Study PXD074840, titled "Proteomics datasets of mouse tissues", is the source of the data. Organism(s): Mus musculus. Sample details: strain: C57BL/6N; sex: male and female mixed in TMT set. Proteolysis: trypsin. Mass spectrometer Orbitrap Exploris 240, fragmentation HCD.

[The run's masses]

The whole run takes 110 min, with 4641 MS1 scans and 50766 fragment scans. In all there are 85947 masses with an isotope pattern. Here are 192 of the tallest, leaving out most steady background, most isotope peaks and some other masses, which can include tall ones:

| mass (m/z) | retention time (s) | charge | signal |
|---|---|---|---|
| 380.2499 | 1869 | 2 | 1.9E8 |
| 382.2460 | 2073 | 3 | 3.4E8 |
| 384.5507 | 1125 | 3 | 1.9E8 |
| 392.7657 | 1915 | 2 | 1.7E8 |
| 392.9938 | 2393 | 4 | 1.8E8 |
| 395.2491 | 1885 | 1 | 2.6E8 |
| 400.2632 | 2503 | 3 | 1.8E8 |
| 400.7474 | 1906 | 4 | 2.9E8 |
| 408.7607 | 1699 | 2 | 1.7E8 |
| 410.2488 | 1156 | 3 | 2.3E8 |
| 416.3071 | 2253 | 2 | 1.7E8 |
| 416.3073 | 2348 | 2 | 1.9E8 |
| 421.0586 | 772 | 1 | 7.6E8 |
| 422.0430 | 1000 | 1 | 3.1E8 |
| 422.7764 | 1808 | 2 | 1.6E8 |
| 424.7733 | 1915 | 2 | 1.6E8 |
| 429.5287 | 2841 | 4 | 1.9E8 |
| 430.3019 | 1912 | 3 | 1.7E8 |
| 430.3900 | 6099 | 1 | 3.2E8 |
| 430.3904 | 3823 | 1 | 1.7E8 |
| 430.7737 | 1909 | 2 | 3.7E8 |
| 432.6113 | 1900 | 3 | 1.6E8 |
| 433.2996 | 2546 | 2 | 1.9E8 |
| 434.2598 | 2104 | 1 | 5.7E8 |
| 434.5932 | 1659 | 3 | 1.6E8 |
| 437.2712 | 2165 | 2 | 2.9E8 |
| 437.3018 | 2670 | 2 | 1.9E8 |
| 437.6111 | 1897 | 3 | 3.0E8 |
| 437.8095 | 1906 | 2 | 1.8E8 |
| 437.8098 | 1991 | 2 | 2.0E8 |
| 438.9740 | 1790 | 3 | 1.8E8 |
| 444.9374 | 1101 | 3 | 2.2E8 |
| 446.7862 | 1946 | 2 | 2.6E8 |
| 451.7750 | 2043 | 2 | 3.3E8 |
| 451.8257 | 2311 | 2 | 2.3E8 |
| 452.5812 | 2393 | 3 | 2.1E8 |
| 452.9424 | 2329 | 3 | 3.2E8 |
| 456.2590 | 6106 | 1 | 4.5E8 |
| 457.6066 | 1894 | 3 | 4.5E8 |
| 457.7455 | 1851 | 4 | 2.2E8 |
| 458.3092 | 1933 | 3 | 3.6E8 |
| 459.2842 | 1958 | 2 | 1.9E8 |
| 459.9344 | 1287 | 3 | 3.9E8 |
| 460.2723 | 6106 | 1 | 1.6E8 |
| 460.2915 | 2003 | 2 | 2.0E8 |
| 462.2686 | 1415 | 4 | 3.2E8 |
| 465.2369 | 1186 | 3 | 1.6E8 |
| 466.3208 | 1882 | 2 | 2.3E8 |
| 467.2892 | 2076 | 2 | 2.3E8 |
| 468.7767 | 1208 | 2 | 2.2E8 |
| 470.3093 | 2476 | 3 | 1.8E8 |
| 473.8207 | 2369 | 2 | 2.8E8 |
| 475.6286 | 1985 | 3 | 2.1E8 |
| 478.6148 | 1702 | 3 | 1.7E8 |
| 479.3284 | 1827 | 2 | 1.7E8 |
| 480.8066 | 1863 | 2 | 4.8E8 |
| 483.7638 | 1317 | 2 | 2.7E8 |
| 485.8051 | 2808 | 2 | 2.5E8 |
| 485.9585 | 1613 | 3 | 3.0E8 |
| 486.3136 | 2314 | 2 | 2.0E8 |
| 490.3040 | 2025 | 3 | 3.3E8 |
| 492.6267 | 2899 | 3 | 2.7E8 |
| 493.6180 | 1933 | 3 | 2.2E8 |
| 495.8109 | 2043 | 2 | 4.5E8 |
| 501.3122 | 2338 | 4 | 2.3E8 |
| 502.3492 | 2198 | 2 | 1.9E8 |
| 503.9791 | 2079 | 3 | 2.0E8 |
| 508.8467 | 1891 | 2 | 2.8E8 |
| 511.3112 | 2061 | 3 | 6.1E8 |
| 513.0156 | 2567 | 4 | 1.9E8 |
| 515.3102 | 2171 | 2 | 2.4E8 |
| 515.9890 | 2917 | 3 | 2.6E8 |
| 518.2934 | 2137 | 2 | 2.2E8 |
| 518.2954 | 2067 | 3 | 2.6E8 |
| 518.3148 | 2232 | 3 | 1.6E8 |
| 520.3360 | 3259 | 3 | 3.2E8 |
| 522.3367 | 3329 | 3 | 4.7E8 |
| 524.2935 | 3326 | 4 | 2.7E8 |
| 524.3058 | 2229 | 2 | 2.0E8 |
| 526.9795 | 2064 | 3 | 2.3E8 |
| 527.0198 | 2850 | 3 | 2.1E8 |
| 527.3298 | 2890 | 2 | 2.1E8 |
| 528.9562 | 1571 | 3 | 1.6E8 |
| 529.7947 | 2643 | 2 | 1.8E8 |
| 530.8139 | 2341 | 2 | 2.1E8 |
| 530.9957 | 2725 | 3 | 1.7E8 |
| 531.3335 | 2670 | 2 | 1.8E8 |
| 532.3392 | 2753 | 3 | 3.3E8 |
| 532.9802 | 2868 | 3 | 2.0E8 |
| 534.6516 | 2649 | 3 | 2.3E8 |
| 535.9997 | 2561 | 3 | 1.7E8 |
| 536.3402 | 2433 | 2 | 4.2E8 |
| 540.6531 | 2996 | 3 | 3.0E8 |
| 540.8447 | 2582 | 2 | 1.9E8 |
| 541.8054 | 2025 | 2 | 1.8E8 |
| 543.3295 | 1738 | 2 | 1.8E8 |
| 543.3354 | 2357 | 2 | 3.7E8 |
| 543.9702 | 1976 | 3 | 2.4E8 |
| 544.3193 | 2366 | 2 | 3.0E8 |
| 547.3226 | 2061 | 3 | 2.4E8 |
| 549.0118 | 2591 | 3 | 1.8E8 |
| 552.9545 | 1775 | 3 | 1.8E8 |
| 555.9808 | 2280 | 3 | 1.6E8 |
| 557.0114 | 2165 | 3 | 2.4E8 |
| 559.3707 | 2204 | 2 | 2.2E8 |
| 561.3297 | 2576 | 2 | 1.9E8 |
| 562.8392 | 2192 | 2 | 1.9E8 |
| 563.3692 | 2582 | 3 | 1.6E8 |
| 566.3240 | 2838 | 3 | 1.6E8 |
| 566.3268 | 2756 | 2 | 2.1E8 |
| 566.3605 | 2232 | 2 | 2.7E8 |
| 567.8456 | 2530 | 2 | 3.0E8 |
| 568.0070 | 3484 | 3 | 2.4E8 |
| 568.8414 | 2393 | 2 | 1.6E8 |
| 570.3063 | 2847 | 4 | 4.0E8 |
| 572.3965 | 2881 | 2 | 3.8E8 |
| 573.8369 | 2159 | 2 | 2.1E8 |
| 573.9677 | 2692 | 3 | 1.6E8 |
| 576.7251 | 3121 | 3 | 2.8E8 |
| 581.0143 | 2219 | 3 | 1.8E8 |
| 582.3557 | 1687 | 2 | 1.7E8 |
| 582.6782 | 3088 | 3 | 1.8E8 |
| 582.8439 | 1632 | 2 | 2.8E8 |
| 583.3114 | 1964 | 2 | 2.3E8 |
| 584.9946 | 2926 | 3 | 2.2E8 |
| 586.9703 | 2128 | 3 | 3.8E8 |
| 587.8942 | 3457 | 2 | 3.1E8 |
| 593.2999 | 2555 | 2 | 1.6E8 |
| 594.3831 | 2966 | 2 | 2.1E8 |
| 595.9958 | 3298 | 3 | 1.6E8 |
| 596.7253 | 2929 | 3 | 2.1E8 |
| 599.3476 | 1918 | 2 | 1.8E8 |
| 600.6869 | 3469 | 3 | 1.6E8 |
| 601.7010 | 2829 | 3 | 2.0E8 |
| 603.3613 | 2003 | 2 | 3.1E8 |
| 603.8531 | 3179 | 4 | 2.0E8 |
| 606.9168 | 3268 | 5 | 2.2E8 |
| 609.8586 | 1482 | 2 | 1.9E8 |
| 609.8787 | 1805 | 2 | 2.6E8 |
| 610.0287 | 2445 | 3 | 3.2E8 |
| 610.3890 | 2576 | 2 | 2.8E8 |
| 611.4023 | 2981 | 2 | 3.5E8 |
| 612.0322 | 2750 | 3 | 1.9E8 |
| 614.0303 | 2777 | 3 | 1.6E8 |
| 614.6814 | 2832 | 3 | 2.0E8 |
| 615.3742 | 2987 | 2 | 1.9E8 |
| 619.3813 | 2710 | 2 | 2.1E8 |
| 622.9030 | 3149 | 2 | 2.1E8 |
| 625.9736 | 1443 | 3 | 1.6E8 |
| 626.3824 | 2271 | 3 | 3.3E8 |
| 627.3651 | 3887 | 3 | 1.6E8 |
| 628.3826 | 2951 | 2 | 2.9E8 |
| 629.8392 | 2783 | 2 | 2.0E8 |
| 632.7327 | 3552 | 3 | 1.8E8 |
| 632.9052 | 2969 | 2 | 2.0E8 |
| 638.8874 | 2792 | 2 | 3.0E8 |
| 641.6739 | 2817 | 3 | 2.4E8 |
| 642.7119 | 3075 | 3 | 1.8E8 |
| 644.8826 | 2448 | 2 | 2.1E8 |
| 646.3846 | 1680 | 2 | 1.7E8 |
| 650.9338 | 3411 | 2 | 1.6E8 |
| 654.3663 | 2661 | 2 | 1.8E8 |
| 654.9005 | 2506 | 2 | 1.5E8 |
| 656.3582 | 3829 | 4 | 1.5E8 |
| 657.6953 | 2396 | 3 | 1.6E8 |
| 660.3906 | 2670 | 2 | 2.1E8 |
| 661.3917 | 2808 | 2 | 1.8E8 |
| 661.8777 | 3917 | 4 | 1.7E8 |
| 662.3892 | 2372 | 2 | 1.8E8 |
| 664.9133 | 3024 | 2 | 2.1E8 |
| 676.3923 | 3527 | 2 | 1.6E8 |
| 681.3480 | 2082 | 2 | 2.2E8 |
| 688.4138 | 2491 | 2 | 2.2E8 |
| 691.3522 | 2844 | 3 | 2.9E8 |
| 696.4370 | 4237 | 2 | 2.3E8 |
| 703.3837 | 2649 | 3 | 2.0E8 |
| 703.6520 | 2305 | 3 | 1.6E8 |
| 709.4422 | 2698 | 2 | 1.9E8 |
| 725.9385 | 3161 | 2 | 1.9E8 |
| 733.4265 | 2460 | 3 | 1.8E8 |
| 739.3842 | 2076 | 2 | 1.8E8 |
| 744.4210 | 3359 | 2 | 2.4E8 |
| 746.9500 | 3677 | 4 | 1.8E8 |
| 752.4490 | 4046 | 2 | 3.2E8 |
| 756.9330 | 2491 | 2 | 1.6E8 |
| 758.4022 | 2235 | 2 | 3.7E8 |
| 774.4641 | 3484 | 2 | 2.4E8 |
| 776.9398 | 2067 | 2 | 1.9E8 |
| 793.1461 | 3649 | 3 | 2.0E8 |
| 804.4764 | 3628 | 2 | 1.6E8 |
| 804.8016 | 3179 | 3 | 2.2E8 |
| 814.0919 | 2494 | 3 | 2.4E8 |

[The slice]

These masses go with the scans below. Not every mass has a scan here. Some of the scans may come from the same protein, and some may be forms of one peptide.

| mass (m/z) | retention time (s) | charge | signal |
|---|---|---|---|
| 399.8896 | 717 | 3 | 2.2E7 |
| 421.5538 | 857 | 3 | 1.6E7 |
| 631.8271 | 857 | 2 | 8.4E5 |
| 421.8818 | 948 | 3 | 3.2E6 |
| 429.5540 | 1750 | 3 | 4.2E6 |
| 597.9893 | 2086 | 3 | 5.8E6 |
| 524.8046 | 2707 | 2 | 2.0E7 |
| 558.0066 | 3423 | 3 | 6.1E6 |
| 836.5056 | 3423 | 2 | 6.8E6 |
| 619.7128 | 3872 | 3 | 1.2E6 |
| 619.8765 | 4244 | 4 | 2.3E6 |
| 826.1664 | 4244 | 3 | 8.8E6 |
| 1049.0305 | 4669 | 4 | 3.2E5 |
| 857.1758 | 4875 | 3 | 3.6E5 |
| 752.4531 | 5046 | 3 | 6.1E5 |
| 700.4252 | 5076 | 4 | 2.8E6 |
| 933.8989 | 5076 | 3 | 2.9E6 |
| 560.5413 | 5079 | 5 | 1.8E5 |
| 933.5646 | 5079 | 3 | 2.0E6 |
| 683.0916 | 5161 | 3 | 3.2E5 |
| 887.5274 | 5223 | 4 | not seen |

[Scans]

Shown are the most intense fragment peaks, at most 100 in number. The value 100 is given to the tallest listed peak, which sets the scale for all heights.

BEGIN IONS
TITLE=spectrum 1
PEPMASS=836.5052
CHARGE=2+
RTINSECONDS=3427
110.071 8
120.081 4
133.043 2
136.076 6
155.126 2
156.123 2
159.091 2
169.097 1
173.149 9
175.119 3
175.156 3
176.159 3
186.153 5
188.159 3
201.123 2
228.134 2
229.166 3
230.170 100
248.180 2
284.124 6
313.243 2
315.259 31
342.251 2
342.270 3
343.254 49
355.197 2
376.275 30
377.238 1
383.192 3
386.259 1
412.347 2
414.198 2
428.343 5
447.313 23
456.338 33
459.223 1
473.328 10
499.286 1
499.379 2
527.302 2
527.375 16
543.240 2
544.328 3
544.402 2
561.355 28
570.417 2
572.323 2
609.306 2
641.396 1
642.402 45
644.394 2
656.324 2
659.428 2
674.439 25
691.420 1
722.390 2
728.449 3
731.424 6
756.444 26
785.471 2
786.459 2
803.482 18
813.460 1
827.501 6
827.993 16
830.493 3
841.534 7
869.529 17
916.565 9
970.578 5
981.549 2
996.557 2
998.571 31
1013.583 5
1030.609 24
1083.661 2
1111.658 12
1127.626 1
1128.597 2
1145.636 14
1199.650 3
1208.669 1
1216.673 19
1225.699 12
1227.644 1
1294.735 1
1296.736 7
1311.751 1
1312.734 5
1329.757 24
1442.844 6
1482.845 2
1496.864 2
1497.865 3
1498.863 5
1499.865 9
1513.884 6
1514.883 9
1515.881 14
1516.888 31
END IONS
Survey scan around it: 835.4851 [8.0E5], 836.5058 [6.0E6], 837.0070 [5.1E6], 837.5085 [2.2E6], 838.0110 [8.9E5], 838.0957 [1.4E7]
Shortlist:
1) (tmt)-ILADNLELNAK(tmt): 0.99
Source protein: Meprin A subunit alpha (Mep1a, P28825)
Ions assigned:
230.170,whole tag
343.254,b1
642.402,b4
456.338,b2
998.571,b7
315.259,a1
376.275,y1
561.355,y3
756.444,b5
674.439,y4
1030.609,y7
1329.757,y10
447.313,y2
1216.673,y9
803.482,y5
869.529,b6
827.993,p-NH3²⁺
527.375,b3
1145.636,y8
1111.658,b8
1225.699,b9
916.565,y6
1296.736,b10
841.534,a6
827.501,p-H2O²⁺
1013.583,y7-NH3
428.343,a2
970.578,a7
1312.734,y10-NH3
728.449,a5
544.328,y3-NH3
1199.650,y9-NH3
785.471,y5-H2O
414.198,internal LADN
228.134,internal NL
981.549,b7-NH3
1083.661,a8
786.459,y5-NH3
499.379,a3
1208.669,b9-NH3
1311.751,y10-H2O
1127.626,y8-H2O

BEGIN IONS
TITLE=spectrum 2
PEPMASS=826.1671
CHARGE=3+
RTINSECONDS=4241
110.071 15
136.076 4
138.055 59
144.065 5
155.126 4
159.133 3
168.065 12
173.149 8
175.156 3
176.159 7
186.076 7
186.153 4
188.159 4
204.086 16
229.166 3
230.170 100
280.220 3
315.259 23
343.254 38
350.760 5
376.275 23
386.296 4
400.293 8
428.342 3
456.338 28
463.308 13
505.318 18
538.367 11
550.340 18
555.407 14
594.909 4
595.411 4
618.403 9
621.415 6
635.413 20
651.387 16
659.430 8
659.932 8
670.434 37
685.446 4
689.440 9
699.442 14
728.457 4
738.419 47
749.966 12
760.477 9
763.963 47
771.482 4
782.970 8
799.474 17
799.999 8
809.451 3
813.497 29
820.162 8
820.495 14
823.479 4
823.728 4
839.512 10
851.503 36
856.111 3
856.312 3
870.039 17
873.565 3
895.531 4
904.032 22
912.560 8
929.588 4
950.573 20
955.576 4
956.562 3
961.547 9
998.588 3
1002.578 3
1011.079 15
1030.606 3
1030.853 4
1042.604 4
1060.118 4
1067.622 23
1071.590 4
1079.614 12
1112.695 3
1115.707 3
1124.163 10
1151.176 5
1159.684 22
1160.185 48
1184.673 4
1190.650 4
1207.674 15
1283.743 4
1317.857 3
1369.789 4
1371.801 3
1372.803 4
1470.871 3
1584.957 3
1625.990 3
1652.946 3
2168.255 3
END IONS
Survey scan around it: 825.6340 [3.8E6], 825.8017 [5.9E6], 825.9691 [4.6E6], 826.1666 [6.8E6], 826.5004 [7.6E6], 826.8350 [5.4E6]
Shortlist:
1) (tmt)-IIVDELK(tmt)QEVISTSSK(tmt): 0.99
Source protein: Small ribosomal subunit protein RACK1 (Rack1, P68040)
Ions assigned:
230.170,whole tag
763.963,b9²⁺
738.419,y5
343.254,b1
670.434,b4
851.503,y6
813.497,b10²⁺
456.338,b2
1067.622,y15²⁺
376.275,y1
315.259,a1
904.032,y12²⁺
950.573,y7
635.413,b7²⁺
550.340,y3
799.474,b5
870.039,b11²⁺
651.387,y4
1011.079,y14²⁺
1207.674,y9
699.442,b8²⁺
555.407,b3
820.495,p-NH3³⁺
463.308,y2
1079.614,y8
839.512,y11²⁺
961.547,y13²⁺
912.560,b6
782.970,y10²⁺
820.162,p-H2O³⁺
771.482,a5
1190.650,y9-NH3
1042.604,b15-NH3²⁺
428.342,a2
1625.990,b10
998.588,b14-H2O²⁺

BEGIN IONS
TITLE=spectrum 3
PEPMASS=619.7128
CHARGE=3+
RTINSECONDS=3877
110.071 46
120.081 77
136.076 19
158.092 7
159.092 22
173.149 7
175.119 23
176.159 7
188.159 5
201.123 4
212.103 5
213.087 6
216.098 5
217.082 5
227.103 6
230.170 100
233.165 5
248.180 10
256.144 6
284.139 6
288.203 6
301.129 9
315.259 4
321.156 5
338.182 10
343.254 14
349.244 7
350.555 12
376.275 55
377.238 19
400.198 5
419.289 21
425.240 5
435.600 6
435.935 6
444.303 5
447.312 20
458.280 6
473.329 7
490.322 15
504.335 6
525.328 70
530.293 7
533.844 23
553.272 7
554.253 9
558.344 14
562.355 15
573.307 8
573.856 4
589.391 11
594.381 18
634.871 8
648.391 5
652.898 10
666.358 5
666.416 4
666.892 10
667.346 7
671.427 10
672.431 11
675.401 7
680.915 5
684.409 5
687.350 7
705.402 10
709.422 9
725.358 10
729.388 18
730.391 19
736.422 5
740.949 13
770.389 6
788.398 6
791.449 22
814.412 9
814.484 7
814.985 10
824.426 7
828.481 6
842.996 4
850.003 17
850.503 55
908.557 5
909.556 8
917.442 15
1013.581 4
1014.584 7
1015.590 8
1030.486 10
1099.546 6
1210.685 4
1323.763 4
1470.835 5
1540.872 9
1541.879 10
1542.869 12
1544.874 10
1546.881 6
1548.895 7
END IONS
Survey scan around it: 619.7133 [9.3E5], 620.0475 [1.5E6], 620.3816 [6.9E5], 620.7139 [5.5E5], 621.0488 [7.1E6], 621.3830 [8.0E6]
Shortlist:
1) (tmt)-FLVSDK(tmt)FWK(tmt): 0.99
Source protein: Dipeptidyl peptidase 2 (Dpp7, Q9ET22)
Ions assigned:
230.170,whole tag
120.081,immonium F
525.328,y4-NH3²⁺
376.275,y1
533.844,y4²⁺
159.092,immonium W
791.449,b5
377.238,b1
562.355,y2
490.322,b2
740.949,y8²⁺
589.391,b3
709.422,y3
634.871,y6²⁺
349.244,a1
675.401,y7-H2O²⁺
684.409,y7²⁺
648.391,b7²⁺

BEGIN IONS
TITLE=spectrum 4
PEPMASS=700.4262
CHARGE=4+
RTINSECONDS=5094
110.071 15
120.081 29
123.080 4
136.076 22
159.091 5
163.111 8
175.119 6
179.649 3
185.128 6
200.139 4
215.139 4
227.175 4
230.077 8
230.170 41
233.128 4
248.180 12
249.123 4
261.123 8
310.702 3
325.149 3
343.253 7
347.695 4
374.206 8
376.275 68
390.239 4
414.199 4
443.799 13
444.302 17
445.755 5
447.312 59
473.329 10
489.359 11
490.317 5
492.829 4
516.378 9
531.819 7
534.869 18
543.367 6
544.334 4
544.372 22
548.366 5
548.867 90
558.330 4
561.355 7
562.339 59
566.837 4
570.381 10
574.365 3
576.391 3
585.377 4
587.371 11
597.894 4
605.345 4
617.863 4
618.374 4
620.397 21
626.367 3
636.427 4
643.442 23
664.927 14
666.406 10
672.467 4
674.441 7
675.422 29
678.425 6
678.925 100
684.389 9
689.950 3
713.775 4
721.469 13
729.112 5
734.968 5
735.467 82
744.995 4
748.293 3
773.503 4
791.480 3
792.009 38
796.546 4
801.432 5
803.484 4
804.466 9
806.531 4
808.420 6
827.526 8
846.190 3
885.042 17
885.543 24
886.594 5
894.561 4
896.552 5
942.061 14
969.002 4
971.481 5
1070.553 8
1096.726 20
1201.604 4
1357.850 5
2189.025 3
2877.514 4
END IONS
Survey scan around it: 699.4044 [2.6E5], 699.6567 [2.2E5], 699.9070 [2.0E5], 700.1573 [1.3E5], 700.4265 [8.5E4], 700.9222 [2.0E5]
Relative to scan 1, the neutral mass is about 1126.68 Da heavier. Shared peaks include scan 1's y1, y2, y3, y4 and y5.
Shortlist:
1) (tmt)-WK(tmt)LPIPYILADNLELNAK(tmt): 0.99
Source protein: Meprin A subunit alpha (Mep1a, P28825)
Ions assigned:
678.925,b7²⁺
548.867,b5²⁺
735.467,b8²⁺
376.275,y1
447.312,y2
230.170,whole tag
792.009,b9²⁺
885.543,b11²⁺ iso1
136.076,immonium Y
1096.726,b5
885.042,b11²⁺
942.061,b12²⁺
443.799,b3²⁺
230.077,internal DN
261.123,internal PY
374.206,internal IPY
827.526,b10²⁺
674.441,y4
561.355,y3
185.128,internal LA
159.091,immonium W
886.594,b3
233.128,internal PY-CO
773.503,b2
414.199,internal LADN
390.239,internal YIL
227.175,internal IL
803.484,y5
558.330,internal PYILA
544.334,y3-NH3

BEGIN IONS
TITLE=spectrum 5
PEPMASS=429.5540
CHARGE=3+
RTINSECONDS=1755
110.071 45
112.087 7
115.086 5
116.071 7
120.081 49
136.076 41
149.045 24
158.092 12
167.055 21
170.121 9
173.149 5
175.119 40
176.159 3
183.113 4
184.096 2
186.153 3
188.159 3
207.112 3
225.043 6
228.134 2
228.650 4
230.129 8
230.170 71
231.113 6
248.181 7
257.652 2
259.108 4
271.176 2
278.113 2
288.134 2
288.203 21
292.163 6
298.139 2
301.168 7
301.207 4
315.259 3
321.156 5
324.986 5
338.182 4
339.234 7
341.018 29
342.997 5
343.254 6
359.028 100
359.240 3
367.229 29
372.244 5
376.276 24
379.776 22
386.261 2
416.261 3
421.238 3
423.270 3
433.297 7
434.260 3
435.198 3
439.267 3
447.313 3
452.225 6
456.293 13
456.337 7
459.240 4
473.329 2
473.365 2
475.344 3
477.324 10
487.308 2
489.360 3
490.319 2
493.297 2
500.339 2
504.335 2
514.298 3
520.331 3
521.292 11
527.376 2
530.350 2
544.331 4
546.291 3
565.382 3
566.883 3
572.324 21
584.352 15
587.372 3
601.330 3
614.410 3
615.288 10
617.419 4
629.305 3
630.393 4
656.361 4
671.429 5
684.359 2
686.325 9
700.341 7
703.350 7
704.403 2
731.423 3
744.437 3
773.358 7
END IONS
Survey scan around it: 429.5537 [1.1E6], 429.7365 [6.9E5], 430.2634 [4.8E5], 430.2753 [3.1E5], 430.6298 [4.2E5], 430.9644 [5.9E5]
Shortlist:
1) (tmt)-HFSAYNYR: 0.99
Source protein: LYR motif-containing protein 4 (Lyrm4, Q8K215)
Ions assigned:
230.170,whole tag
120.081,immonium F
110.071,immonium H
136.076,immonium Y
175.119,y1
367.229,b1
158.092,y1-NH3
615.288,y4
686.325,y5
301.168,b3²⁺
339.234,a1
112.087,immonium R-NH3
773.358,y6
452.225,y3
292.163,b3-H2O²⁺
321.156,y2-NH3
338.182,y2
601.330,b3
435.198,y3-NH3
514.298,b2
257.652,b2²⁺

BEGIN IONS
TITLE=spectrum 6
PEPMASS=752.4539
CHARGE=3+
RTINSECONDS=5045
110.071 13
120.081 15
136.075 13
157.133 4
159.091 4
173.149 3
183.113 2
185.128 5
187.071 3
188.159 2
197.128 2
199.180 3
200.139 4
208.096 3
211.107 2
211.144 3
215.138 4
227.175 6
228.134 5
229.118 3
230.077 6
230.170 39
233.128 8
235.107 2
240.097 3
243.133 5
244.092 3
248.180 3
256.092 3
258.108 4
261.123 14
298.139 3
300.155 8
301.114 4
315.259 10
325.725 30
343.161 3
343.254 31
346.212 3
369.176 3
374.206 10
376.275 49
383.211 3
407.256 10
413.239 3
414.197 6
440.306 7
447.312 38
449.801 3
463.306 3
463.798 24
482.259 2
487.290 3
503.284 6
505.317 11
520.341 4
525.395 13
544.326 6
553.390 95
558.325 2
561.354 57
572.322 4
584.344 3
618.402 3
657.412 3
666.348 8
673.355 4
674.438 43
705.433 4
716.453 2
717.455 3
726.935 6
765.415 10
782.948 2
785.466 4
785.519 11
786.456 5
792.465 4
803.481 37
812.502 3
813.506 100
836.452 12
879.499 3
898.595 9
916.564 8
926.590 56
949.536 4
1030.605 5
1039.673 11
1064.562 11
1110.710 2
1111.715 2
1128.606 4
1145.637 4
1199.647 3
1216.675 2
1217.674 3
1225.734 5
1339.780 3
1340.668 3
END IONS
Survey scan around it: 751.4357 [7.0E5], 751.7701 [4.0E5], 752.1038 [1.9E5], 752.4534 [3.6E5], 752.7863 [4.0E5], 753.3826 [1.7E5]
Against scan 4, the neutral mass is about 543.34 Da lighter. Shared peaks include scan 4's y1, y2, y3, y4 and y5. Moved by the same mass: scan 4's b3 to 343.254 (b1 here), b5 to 553.390 (b3 here).
Shortlist:
1) (tmt)-LPIPYILADNLELNAK(tmt): 0.99
Source protein: Meprin A subunit alpha (Mep1a, P28825)
Ions assigned:
813.506,b5
553.390,b3
561.354,y3
926.590,b6
376.275,y1
674.438,y4
230.170,whole tag
447.312,y2
803.481,y5
343.254,b1
261.123,internal PY
525.395,a3
136.075,immonium Y
1039.673,b7
374.206,internal IPY
315.259,a1
898.595,a6
233.128,internal PY-CO
300.155,internal LAD
916.564,y6
440.306,b2
544.326,y3-NH3
230.077,internal DN
414.197,internal LADN
227.175,internal IL
228.134,internal NL
786.456,y5-NH3
243.133,internal LE
1225.734,b9
185.128,internal LA
1030.605,y7
215.138,internal LE-CO
785.466,y5-H2O
1128.606,y8-NH3
673.355,internal PYILAD
301.114,internal ADN
157.133,internal LA-CO
1145.637,y8
200.139,internal NL-CO
657.412,y4-NH3
211.144,internal PI
343.161,internal DNL
584.344,internal PIPYI
1199.647,y9-NH3
413.239,internal ILAD
1339.780,b10
1217.674,y9 iso1
487.290,internal IPYI
187.071,internal AD
199.180,internal IL-CO
1111.715,b8 iso1
558.325,internal PYILA
1216.675,y9
1110.710,b8
Likely co-fragmented peptide: (tmt)-LC(cam)YVALDFEQEMATAASSSSLEK(tmt), 4+, precursor 752.88. Ions: b2 503.284, y2 505.317, y3 618.402, b3 666.348, y4 705.433, b4 765.415, y5 792.465, b5 836.452, y6 879.499, b6 949.536, b7 1064.562, b9 1340.668

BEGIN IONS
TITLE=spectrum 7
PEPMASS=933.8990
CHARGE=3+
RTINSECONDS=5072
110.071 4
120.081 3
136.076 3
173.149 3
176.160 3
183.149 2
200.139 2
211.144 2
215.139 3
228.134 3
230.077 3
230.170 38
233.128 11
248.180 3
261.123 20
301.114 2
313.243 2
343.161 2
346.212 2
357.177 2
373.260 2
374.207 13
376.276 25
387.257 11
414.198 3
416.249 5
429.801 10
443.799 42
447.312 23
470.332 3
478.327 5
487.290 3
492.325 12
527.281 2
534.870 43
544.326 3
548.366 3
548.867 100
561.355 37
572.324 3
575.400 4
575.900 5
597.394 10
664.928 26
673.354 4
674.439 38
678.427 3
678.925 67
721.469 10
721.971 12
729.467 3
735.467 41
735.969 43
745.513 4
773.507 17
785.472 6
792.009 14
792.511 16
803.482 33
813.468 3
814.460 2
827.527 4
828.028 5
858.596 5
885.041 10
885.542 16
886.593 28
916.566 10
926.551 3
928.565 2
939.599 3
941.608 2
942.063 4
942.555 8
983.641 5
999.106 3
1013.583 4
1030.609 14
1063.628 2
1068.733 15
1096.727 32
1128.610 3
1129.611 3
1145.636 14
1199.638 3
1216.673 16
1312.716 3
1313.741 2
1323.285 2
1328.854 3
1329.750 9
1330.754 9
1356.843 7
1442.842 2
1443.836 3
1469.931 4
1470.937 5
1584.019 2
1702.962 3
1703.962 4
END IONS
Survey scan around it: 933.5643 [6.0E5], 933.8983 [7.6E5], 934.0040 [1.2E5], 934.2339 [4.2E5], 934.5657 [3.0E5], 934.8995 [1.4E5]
Shortlist:
1) (tmt)-WK(tmt)LPIPYILADNLELNAK(tmt) via the M+1 peak: 0.99
Source protein: Meprin A subunit alpha (Mep1a, P28825)
Ions assigned:
548.867,b5²⁺
678.925,b7²⁺
735.969,b8²⁺ iso1
443.799,b3²⁺
735.467,b8²⁺
230.170,whole tag
674.439,y4
561.355,y3
803.482,y5
1096.727,b5
886.593,b3
376.276,y1
447.312,y2
261.123,internal PY
773.507,b2
792.511,b9²⁺ iso1
885.542,b11²⁺ iso1
1216.673,y9
1068.733,a5
1145.636,y8
792.009,b9²⁺
1030.609,y7
374.207,internal IPY
492.325,b4²⁺
387.257,b2²⁺
233.128,internal PY-CO
916.566,y6
885.041,b11²⁺
597.394,b6²⁺
1330.754,y10 iso1
1329.750,y10
1356.843,b7
785.472,y5-H2O
416.249,b1
858.596,a3
1470.937,b8 iso1
983.641,b4
828.028,b10²⁺ iso1
1703.962,y13 iso1
745.513,a2
827.527,b10²⁺
673.354,internal PYILAD
1469.931,b8
1013.583,y16²⁺
942.063,b12²⁺
1129.611,y8-NH3 iso1
230.077,internal DN
1199.638,y9-NH3
544.326,y3-NH3
136.076,immonium Y
228.134,internal NL
1702.962,y13
1328.854,a7
487.290,internal IPYI
414.198,internal LADN
1443.836,y11 iso1
1128.610,y8-NH3
301.114,internal ADN
343.161,internal DNL
1442.842,y11
200.139,internal NL-CO
357.177,internal NLE
183.149,internal LP-CO
211.144,internal LP

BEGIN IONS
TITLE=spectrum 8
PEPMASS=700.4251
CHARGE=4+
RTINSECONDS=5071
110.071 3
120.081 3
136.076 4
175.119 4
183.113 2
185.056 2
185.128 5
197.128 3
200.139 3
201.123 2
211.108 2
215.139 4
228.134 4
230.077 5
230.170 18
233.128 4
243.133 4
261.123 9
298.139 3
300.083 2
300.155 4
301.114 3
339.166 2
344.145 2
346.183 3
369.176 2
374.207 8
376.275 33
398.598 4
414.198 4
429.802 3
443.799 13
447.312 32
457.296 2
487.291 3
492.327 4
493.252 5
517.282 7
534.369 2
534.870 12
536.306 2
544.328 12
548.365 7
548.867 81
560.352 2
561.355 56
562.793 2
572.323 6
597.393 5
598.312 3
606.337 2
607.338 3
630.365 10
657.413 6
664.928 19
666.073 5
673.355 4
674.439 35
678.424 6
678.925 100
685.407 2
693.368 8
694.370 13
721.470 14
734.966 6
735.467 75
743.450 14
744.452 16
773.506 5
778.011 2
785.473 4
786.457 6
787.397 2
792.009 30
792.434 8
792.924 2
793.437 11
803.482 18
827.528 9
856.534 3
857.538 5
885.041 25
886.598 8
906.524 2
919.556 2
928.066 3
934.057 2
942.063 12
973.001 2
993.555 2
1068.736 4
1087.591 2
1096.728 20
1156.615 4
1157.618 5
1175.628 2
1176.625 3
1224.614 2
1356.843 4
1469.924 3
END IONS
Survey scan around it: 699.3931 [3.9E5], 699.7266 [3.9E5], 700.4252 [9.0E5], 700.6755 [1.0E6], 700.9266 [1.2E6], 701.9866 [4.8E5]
Same precursor as scan 4 and at about the same time. Shared peaks include scan 4's b10²⁺, b11²⁺, b12²⁺, y1, y2, y3, y4 and y5.
Shortlist:
1) (tmt)-WK(tmt)LPIPYILADNLELNAK(tmt): 0.98
Source protein: Meprin A subunit alpha (Mep1a, P28825)
Ions assigned:
678.925,b7²⁺
548.867,b5²⁺
735.467,b8²⁺
561.355,y3
674.439,y4
376.275,y1
447.312,y2
792.009,b9²⁺
885.041,b11²⁺
1096.728,b5
230.170,whole tag
803.482,y5
443.799,b3²⁺
942.063,b12²⁺
544.328,y3-NH3
827.528,b10²⁺
261.123,internal PY
886.598,b3
374.207,internal IPY
657.413,y4-NH3
786.457,y5-NH3
230.077,internal DN
597.393,b6²⁺
773.506,b2
185.128,internal LA
673.355,internal PYILAD
228.134,internal NL
785.473,y5-H2O
233.128,internal PY-CO
300.155,internal LAD
1068.736,a5
1356.843,b7
136.076,immonium Y
243.133,internal LE
492.327,b4²⁺
215.139,internal LE-CO
414.198,internal LADN
301.114,internal ADN
1469.924,b8
200.139,internal NL-CO
487.291,internal IPYI

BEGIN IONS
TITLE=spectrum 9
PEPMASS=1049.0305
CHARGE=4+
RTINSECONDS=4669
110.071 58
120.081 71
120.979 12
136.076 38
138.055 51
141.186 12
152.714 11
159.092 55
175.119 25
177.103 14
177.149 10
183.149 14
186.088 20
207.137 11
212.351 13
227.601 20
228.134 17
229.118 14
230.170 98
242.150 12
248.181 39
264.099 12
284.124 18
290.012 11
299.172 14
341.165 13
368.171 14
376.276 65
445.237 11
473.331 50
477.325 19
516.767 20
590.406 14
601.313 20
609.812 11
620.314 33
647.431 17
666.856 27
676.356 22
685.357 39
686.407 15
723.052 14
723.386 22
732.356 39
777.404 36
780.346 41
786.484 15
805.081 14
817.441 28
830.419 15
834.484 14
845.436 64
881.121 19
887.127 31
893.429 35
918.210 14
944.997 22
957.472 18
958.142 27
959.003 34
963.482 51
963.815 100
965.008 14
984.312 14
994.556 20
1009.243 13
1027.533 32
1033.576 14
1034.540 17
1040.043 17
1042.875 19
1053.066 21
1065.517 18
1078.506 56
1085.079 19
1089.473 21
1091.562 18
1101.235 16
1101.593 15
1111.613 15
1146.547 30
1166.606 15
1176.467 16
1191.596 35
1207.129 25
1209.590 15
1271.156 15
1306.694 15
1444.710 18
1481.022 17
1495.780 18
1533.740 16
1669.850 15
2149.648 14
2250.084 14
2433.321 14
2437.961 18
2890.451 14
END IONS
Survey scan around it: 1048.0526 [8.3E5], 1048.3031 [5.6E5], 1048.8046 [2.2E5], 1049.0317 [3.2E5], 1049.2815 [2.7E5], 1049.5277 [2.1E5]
Shortlist:
1) (tmt)-DGQAMLWDLNEGK(tmt)HLYTLDGGDIINALC(cam)FSPNR via the M+1 peak: 0.99
Source protein: Small ribosomal subunit protein RACK1 (Rack1, P68040)
Ions assigned:
963.815,b22³⁺ iso1
230.170,whole tag
120.081,immonium F
845.436,b6
110.071,immonium H
1078.506,y9
159.092,immonium W
963.482,b22³⁺
780.346,y6
685.357,b14³⁺
732.356,b5
136.076,immonium Y
777.404,b16³⁺
893.429,y7
1191.596,y10
959.003,b13²⁺
620.314,y5
1027.533,b14²⁺
887.127,b19³⁺
1146.547,b8
817.441,a6
175.119,y1
1207.129,b17-H2O²⁺
723.386,b15³⁺ iso1
601.313,b4
1444.710,b22²⁺
1533.740,y14
723.052,b15³⁺
299.172,internal INA

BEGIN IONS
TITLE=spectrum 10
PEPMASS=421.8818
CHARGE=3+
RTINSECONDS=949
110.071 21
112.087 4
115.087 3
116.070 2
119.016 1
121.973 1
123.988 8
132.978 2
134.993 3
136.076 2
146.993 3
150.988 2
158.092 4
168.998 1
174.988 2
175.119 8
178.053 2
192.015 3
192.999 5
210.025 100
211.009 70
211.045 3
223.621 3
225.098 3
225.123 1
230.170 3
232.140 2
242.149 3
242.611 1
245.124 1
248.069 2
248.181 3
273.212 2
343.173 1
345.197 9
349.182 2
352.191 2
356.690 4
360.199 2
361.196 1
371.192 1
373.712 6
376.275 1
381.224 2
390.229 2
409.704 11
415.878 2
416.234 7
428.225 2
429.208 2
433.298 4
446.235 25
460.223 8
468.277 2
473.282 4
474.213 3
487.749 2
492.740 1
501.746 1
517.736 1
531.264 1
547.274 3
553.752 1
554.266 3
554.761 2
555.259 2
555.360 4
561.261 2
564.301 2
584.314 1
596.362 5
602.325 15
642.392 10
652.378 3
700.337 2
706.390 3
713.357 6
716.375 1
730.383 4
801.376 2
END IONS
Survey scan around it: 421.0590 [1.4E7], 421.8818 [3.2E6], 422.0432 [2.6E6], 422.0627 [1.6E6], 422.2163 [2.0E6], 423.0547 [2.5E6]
Shortlist:
1) (tmt)-N(deam)AMRDPSSR: 0.99
Source protein: Meprin A subunit alpha (Mep1a, P28825)
Ions assigned:
446.235,y4
409.704,b5²⁺
345.197,b1
460.223,y8²⁺
175.119,y1
416.234,b2
112.087,immonium R-NH3
158.092,y1-NH3
547.274,b3
230.170,whole tag
474.213,internal AMRD
223.621,y4²⁺
349.182,y3
428.225,y4-H2O
352.191,b4²⁺
561.261,y5
801.376,b5-NH3
415.878,p-H2O³⁺
429.208,y4-NH3
700.337,y6-NH3
501.746,b7²⁺
245.124,y2-NH3
492.740,b7-H2O²⁺

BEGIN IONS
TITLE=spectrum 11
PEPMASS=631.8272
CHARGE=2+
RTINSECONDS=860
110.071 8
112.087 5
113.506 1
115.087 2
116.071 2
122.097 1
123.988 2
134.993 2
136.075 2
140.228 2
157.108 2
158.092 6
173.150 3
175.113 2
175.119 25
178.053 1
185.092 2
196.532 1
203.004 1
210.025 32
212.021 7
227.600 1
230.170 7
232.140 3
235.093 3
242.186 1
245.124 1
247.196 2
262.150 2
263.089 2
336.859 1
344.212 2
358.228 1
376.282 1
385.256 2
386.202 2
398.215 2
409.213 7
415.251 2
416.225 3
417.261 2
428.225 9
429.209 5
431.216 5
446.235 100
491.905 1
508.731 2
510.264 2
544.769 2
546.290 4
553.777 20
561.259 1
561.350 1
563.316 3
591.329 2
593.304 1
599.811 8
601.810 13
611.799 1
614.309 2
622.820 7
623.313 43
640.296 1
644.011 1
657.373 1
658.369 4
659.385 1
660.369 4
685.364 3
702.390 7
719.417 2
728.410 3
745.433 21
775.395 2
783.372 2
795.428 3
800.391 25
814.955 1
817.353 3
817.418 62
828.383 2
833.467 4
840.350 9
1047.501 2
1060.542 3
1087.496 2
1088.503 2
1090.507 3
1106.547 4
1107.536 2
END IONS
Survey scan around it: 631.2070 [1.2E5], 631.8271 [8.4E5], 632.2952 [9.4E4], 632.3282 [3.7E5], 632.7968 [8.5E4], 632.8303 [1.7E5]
Relative to scan 10, this peptide measures about 0.98 Da lighter. Shared peaks include that scan's y1, y4 and y5. Moved by the same mass, divided by the ion's charge: that scan's b1 to 344.212, b2 to 415.251, b3 to 546.290, b5²⁺ to 409.213.
Shortlist:
1) (tmt)-NAMRDPSSR: 0.99
Source protein: Meprin A subunit alpha (Mep1a, P28825)
Ions assigned:
446.235,y4
817.418,b5
623.313,p-NH3²⁺
800.391,b5-NH3
175.119,y1
428.225,y4-H2O
622.820,p-H2O²⁺
230.170,whole tag
702.390,b4
409.213,b5²⁺
158.092,y1-NH3
112.087,immonium R-NH3
429.209,y4-NH3
546.290,b3
685.364,b4-NH3
344.212,b1
185.092,internal PS
415.251,b2
544.769,b8²⁺
262.150,y2
157.108,y1-H2O
245.124,y2-NH3
561.259,y5

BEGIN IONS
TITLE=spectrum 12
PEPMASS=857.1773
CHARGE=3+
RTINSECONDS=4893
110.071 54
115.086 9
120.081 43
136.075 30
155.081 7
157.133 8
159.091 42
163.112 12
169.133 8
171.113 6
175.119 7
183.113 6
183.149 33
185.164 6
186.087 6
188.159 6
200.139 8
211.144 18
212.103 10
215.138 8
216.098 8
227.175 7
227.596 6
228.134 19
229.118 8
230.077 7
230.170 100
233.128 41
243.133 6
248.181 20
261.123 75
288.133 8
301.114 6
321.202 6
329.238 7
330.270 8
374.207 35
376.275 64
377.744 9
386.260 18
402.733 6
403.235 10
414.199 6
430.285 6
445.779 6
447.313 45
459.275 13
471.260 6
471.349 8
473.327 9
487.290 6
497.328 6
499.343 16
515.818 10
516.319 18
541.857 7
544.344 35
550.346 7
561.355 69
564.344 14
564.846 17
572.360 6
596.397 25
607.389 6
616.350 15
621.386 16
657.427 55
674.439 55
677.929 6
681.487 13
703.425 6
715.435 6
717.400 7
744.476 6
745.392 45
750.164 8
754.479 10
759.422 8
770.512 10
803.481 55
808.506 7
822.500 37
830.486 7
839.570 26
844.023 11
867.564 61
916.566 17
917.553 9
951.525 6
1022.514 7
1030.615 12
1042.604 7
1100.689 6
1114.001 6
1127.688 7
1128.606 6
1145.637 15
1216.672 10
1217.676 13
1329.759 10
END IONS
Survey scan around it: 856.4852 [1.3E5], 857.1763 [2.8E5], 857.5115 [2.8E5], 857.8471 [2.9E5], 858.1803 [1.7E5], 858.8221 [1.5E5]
Relative to scan 8, this peptide measures about 229.16 Da lighter. Recurring here: that scan's y1, y2, y3, y4 and y5. Shifted by that mass, divided by the ion's charge: scan 8's b2 to 544.344, b3 to 657.427, b4²⁺ to 377.744, b5 to 867.564, b7 to 1127.688.
Shortlist:
1) WK(tmt)LPIPYILADNLELNAK(tmt): 0.99
Source protein: Meprin A subunit alpha (Mep1a, P28825)
Ions assigned:
230.170,whole tag
561.355,y3
376.275,y1
867.564,b5
657.427,b3
674.439,y4
803.481,y5
447.313,y2
159.091,immonium W
374.207,internal IPY
544.344,b2
136.075,immonium Y
839.570,a5
916.566,y6
564.846,b7²⁺ iso1
1145.637,y8
564.344,b7²⁺
1217.676,y9 iso1
681.487,internal K(tmt)LPI
1030.615,y7
1216.672,y9
1329.759,y10
754.479,b4
377.744,b4²⁺
1127.688,b7
301.114,internal ADN
1128.606,y8-NH3
414.199,internal LADN
487.290,internal IPYI
471.260,internal PIPY
430.285,y2-NH3

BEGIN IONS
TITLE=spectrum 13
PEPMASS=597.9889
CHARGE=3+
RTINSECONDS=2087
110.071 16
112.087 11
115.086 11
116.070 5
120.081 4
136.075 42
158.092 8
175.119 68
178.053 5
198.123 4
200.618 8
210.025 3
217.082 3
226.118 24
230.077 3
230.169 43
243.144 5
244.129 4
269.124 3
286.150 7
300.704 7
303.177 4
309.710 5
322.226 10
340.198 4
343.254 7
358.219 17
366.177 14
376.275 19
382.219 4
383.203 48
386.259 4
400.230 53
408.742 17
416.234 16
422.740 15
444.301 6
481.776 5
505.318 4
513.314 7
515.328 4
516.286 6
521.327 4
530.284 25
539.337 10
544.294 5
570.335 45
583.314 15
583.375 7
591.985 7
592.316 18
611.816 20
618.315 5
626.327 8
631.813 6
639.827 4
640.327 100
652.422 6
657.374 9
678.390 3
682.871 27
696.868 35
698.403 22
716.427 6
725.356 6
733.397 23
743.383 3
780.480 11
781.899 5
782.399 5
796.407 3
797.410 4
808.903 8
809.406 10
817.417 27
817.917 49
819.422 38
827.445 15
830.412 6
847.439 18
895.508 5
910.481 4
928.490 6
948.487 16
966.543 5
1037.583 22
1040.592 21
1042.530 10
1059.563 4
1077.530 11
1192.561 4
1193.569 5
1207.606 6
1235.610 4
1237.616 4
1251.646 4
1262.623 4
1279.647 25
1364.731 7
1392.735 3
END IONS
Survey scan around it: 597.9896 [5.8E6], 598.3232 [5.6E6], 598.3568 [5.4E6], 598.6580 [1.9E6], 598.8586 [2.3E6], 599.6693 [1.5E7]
Shortlist:
1) (tmt)-LTRDETNYGIPQR: 0.99
Source protein: Small ribosomal subunit protein RACK1 (Rack1, P68040)
Ions assigned:
640.327,b9²⁺
175.119,y1
400.230,y3
383.203,y3-NH3
570.335,y5
230.169,whole tag
136.075,immonium Y
696.868,b10²⁺
530.284,b7²⁺
1279.647,b9
226.118,internal PQ
733.397,y6
698.403,b4-NH3
611.816,b8²⁺
592.316,p-NH3³⁺
847.439,y7
358.219,b4²⁺
948.487,y8
422.740,b5²⁺
827.445,b5-NH3
1077.530,y9
112.087,immonium R-NH3
1042.530,b7-NH3
158.092,y1-NH3
200.618,y3²⁺
591.985,p-H2O³⁺
583.375,b3-NH3
286.150,y2-NH3
513.314,y4
343.254,b1
300.704,b3²⁺
1364.731,a10
928.490,b6-NH3
631.813,b9-NH3²⁺
444.301,b2
725.356,y12²⁺
830.412,y7-NH3
1193.569,y10 iso1
1262.623,b9-NH3
1059.563,b7
1192.561,y10
198.123,internal PQ-CO
1251.646,a9
303.177,y2
382.219,y3-H2O
1392.735,b10

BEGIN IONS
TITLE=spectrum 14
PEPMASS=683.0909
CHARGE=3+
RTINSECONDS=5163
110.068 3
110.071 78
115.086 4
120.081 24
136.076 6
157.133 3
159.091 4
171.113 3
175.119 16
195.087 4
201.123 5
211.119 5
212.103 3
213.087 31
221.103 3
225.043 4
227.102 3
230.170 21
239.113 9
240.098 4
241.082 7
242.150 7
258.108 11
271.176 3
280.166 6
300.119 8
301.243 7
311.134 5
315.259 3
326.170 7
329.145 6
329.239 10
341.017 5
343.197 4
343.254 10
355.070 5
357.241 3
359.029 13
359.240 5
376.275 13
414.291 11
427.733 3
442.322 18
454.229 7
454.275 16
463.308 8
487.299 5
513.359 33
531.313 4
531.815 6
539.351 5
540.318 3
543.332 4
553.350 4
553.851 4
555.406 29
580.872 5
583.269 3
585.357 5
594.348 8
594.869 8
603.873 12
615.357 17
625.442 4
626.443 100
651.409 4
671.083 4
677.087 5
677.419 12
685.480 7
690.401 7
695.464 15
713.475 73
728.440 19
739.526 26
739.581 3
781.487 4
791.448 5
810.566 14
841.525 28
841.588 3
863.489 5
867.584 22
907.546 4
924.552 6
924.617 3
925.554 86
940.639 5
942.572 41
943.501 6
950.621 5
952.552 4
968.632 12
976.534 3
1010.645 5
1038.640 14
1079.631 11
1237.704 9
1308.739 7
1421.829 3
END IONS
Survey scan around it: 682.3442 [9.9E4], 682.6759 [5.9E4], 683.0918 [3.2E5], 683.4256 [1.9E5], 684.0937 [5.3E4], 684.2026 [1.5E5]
Shortlist:
1) (tmt)-LAVLLAGTHTLLQQALR: 0.99
Source protein: COMM domain-containing protein 5 (Commd5, Q8R395)
Ions assigned:
626.443,b4
925.554,y8-NH3
110.071,immonium H
942.572,y8
513.359,b3
841.525,y7
739.526,b5
867.584,b7
230.170,whole tag
728.440,y6
615.357,y5
175.119,y1
810.566,b6
968.632,b8
677.419,p-NH3³⁺
603.873,b10²⁺
414.291,b2
1079.631,y9
343.254,b1
239.113,internal TH
1237.704,y11
594.869,b10-H2O²⁺
242.150,internal LQ
1308.739,y12
940.639,a8
487.299,y4
677.087,p-H2O³⁺
950.621,b8-H2O
359.240,y3
211.119,internal TH-CO
531.313,y9-H2O²⁺
553.851,b9²⁺ iso1
553.350,b9²⁺
651.409,b11-H2O²⁺
343.197,internal LAGT
1421.829,y13
540.318,y9²⁺
171.113,internal AV
315.259,a1
221.103,internal TH-H2O
271.176,y2-NH3

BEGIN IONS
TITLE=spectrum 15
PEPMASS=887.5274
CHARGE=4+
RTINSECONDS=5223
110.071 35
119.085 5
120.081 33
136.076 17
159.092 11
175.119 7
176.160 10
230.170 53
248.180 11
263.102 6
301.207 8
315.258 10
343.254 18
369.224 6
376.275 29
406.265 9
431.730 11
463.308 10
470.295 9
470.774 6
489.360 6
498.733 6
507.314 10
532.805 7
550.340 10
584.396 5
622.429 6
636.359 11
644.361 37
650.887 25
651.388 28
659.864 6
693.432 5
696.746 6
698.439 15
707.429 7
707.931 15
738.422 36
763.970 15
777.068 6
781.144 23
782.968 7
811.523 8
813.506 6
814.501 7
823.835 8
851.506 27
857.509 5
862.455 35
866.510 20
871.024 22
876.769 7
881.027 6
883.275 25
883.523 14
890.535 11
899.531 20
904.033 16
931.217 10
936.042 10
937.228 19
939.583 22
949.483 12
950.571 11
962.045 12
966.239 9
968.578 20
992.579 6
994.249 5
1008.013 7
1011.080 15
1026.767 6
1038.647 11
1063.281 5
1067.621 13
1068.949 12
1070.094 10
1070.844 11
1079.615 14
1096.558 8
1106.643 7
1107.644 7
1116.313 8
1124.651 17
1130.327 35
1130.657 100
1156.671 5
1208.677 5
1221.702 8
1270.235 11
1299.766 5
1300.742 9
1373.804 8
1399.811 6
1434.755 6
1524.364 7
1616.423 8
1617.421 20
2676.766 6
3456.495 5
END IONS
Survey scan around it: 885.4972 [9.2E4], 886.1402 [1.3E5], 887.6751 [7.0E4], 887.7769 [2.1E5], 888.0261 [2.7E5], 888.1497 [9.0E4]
Compared with scan 2, this peptide measures about 1070.60 Da heavier. The peaks in common include that scan's y5, y6, y7, y8, y10²⁺, y12²⁺, y14²⁺ and y15²⁺.
Shortlist:
1) (tmt)-IWDLEGK(tmt)IIVDELK(tmt)QEVISTSSK(tmt): 0.99
Source protein: Small ribosomal subunit protein RACK1 (Rack1, P68040)
Ions assigned:
230.170,whole tag
644.361,b3
738.422,y5
376.275,y1
651.388,y4
851.506,y6
650.887,b7²⁺
883.275,p-NH3⁴⁺
871.024,b11²⁺
899.531,b17³⁺
866.510,b16³⁺
968.578,y20³⁺
937.228,b18³⁺
343.254,b1
904.033,y12²⁺
1011.080,y14²⁺
763.970,b9²⁺
883.523,p-NH3⁴⁺ iso1
1079.615,y8
1067.621,y15²⁺
1068.949,y22³⁺
950.571,y7
159.092,immonium W
315.258,a1
550.340,y3
463.308,y2
966.239,b19³⁺
782.968,y10²⁺
707.429,b8²⁺
813.506,b10²⁺

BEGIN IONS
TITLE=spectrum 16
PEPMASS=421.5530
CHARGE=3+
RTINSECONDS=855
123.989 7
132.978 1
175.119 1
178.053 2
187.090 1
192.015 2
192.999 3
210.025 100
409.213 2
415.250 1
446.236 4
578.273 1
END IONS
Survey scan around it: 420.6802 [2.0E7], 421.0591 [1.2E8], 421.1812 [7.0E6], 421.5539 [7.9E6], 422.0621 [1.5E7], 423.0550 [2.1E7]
The same neutral mass as scan 11, at another charge and at about the same time. Recurring here: that scan's b2, b5²⁺, y1 and y4.
Shortlist:
1) (tmt)-NAMRDPSSR: 0.90
Source protein: Meprin A subunit alpha (Mep1a, P28825)
Ions assigned:
446.236,y4
409.213,b5²⁺
415.250,b2
175.119,y1

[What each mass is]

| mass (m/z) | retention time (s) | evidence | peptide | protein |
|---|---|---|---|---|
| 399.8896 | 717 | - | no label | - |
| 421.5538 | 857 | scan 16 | (tmt)-NAMRDPSSR | Mep1a |
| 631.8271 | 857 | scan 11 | (tmt)-NAMRDPSSR | Mep1a |
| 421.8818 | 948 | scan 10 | (tmt)-N(deam)AMRDPSSR | Mep1a |
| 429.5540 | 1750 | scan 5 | (tmt)-HFSAYNYR | Lyrm4 |
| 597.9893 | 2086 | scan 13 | (tmt)-LTRDETNYGIPQR | Rack1 |
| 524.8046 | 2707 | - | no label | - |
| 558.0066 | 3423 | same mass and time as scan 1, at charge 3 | (tmt)-ILADNLELNAK(tmt) | Mep1a |
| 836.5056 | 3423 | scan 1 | (tmt)-ILADNLELNAK(tmt) | Mep1a |
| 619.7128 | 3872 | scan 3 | (tmt)-FLVSDK(tmt)FWK(tmt) | Dpp7 |
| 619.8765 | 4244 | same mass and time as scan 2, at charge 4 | (tmt)-IIVDELK(tmt)QEVISTSSK(tmt) | Rack1 |
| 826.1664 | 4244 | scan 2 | (tmt)-IIVDELK(tmt)QEVISTSSK(tmt) | Rack1 |
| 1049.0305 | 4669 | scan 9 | (tmt)-DGQAMLWDLNEGK(tmt)HLYTLDGGDIINALC(cam)FSPNR via the M+1 peak | Rack1 |
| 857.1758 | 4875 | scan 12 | WK(tmt)LPIPYILADNLELNAK(tmt) | Mep1a |
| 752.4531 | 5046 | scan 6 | (tmt)-LPIPYILADNLELNAK(tmt) | Mep1a |
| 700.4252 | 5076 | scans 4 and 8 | (tmt)-WK(tmt)LPIPYILADNLELNAK(tmt) | Mep1a |
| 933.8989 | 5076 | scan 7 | (tmt)-WK(tmt)LPIPYILADNLELNAK(tmt) via the M+1 peak | Mep1a |
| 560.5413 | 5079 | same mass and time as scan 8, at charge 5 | (tmt)-WK(tmt)LPIPYILADNLELNAK(tmt) | Mep1a |
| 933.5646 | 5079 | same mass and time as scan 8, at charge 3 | (tmt)-WK(tmt)LPIPYILADNLELNAK(tmt) | Mep1a |
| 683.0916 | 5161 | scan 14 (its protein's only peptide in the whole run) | (tmt)-LAVLLAGTHTLLQQALR | Commd5 (rests on one peptide) |
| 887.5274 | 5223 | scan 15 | (tmt)-IWDLEGK(tmt)IIVDELK(tmt)QEVISTSSK(tmt) | Rack1 |

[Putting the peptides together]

- Scans 1, 4, 6, 7, 8, 10, 11, 12 and 16: 4 peptides of Meprin A subunit alpha (Mep1a, P28825). These scans cover residues 65-91 of its 747 residues.
- Scans 2, 9, 13 and 15: 4 peptides of Small ribosomal subunit protein RACK1 (Rack1, P68040). These scans cover residues 45-57, 213-245 and 258-280 of its 317 residues.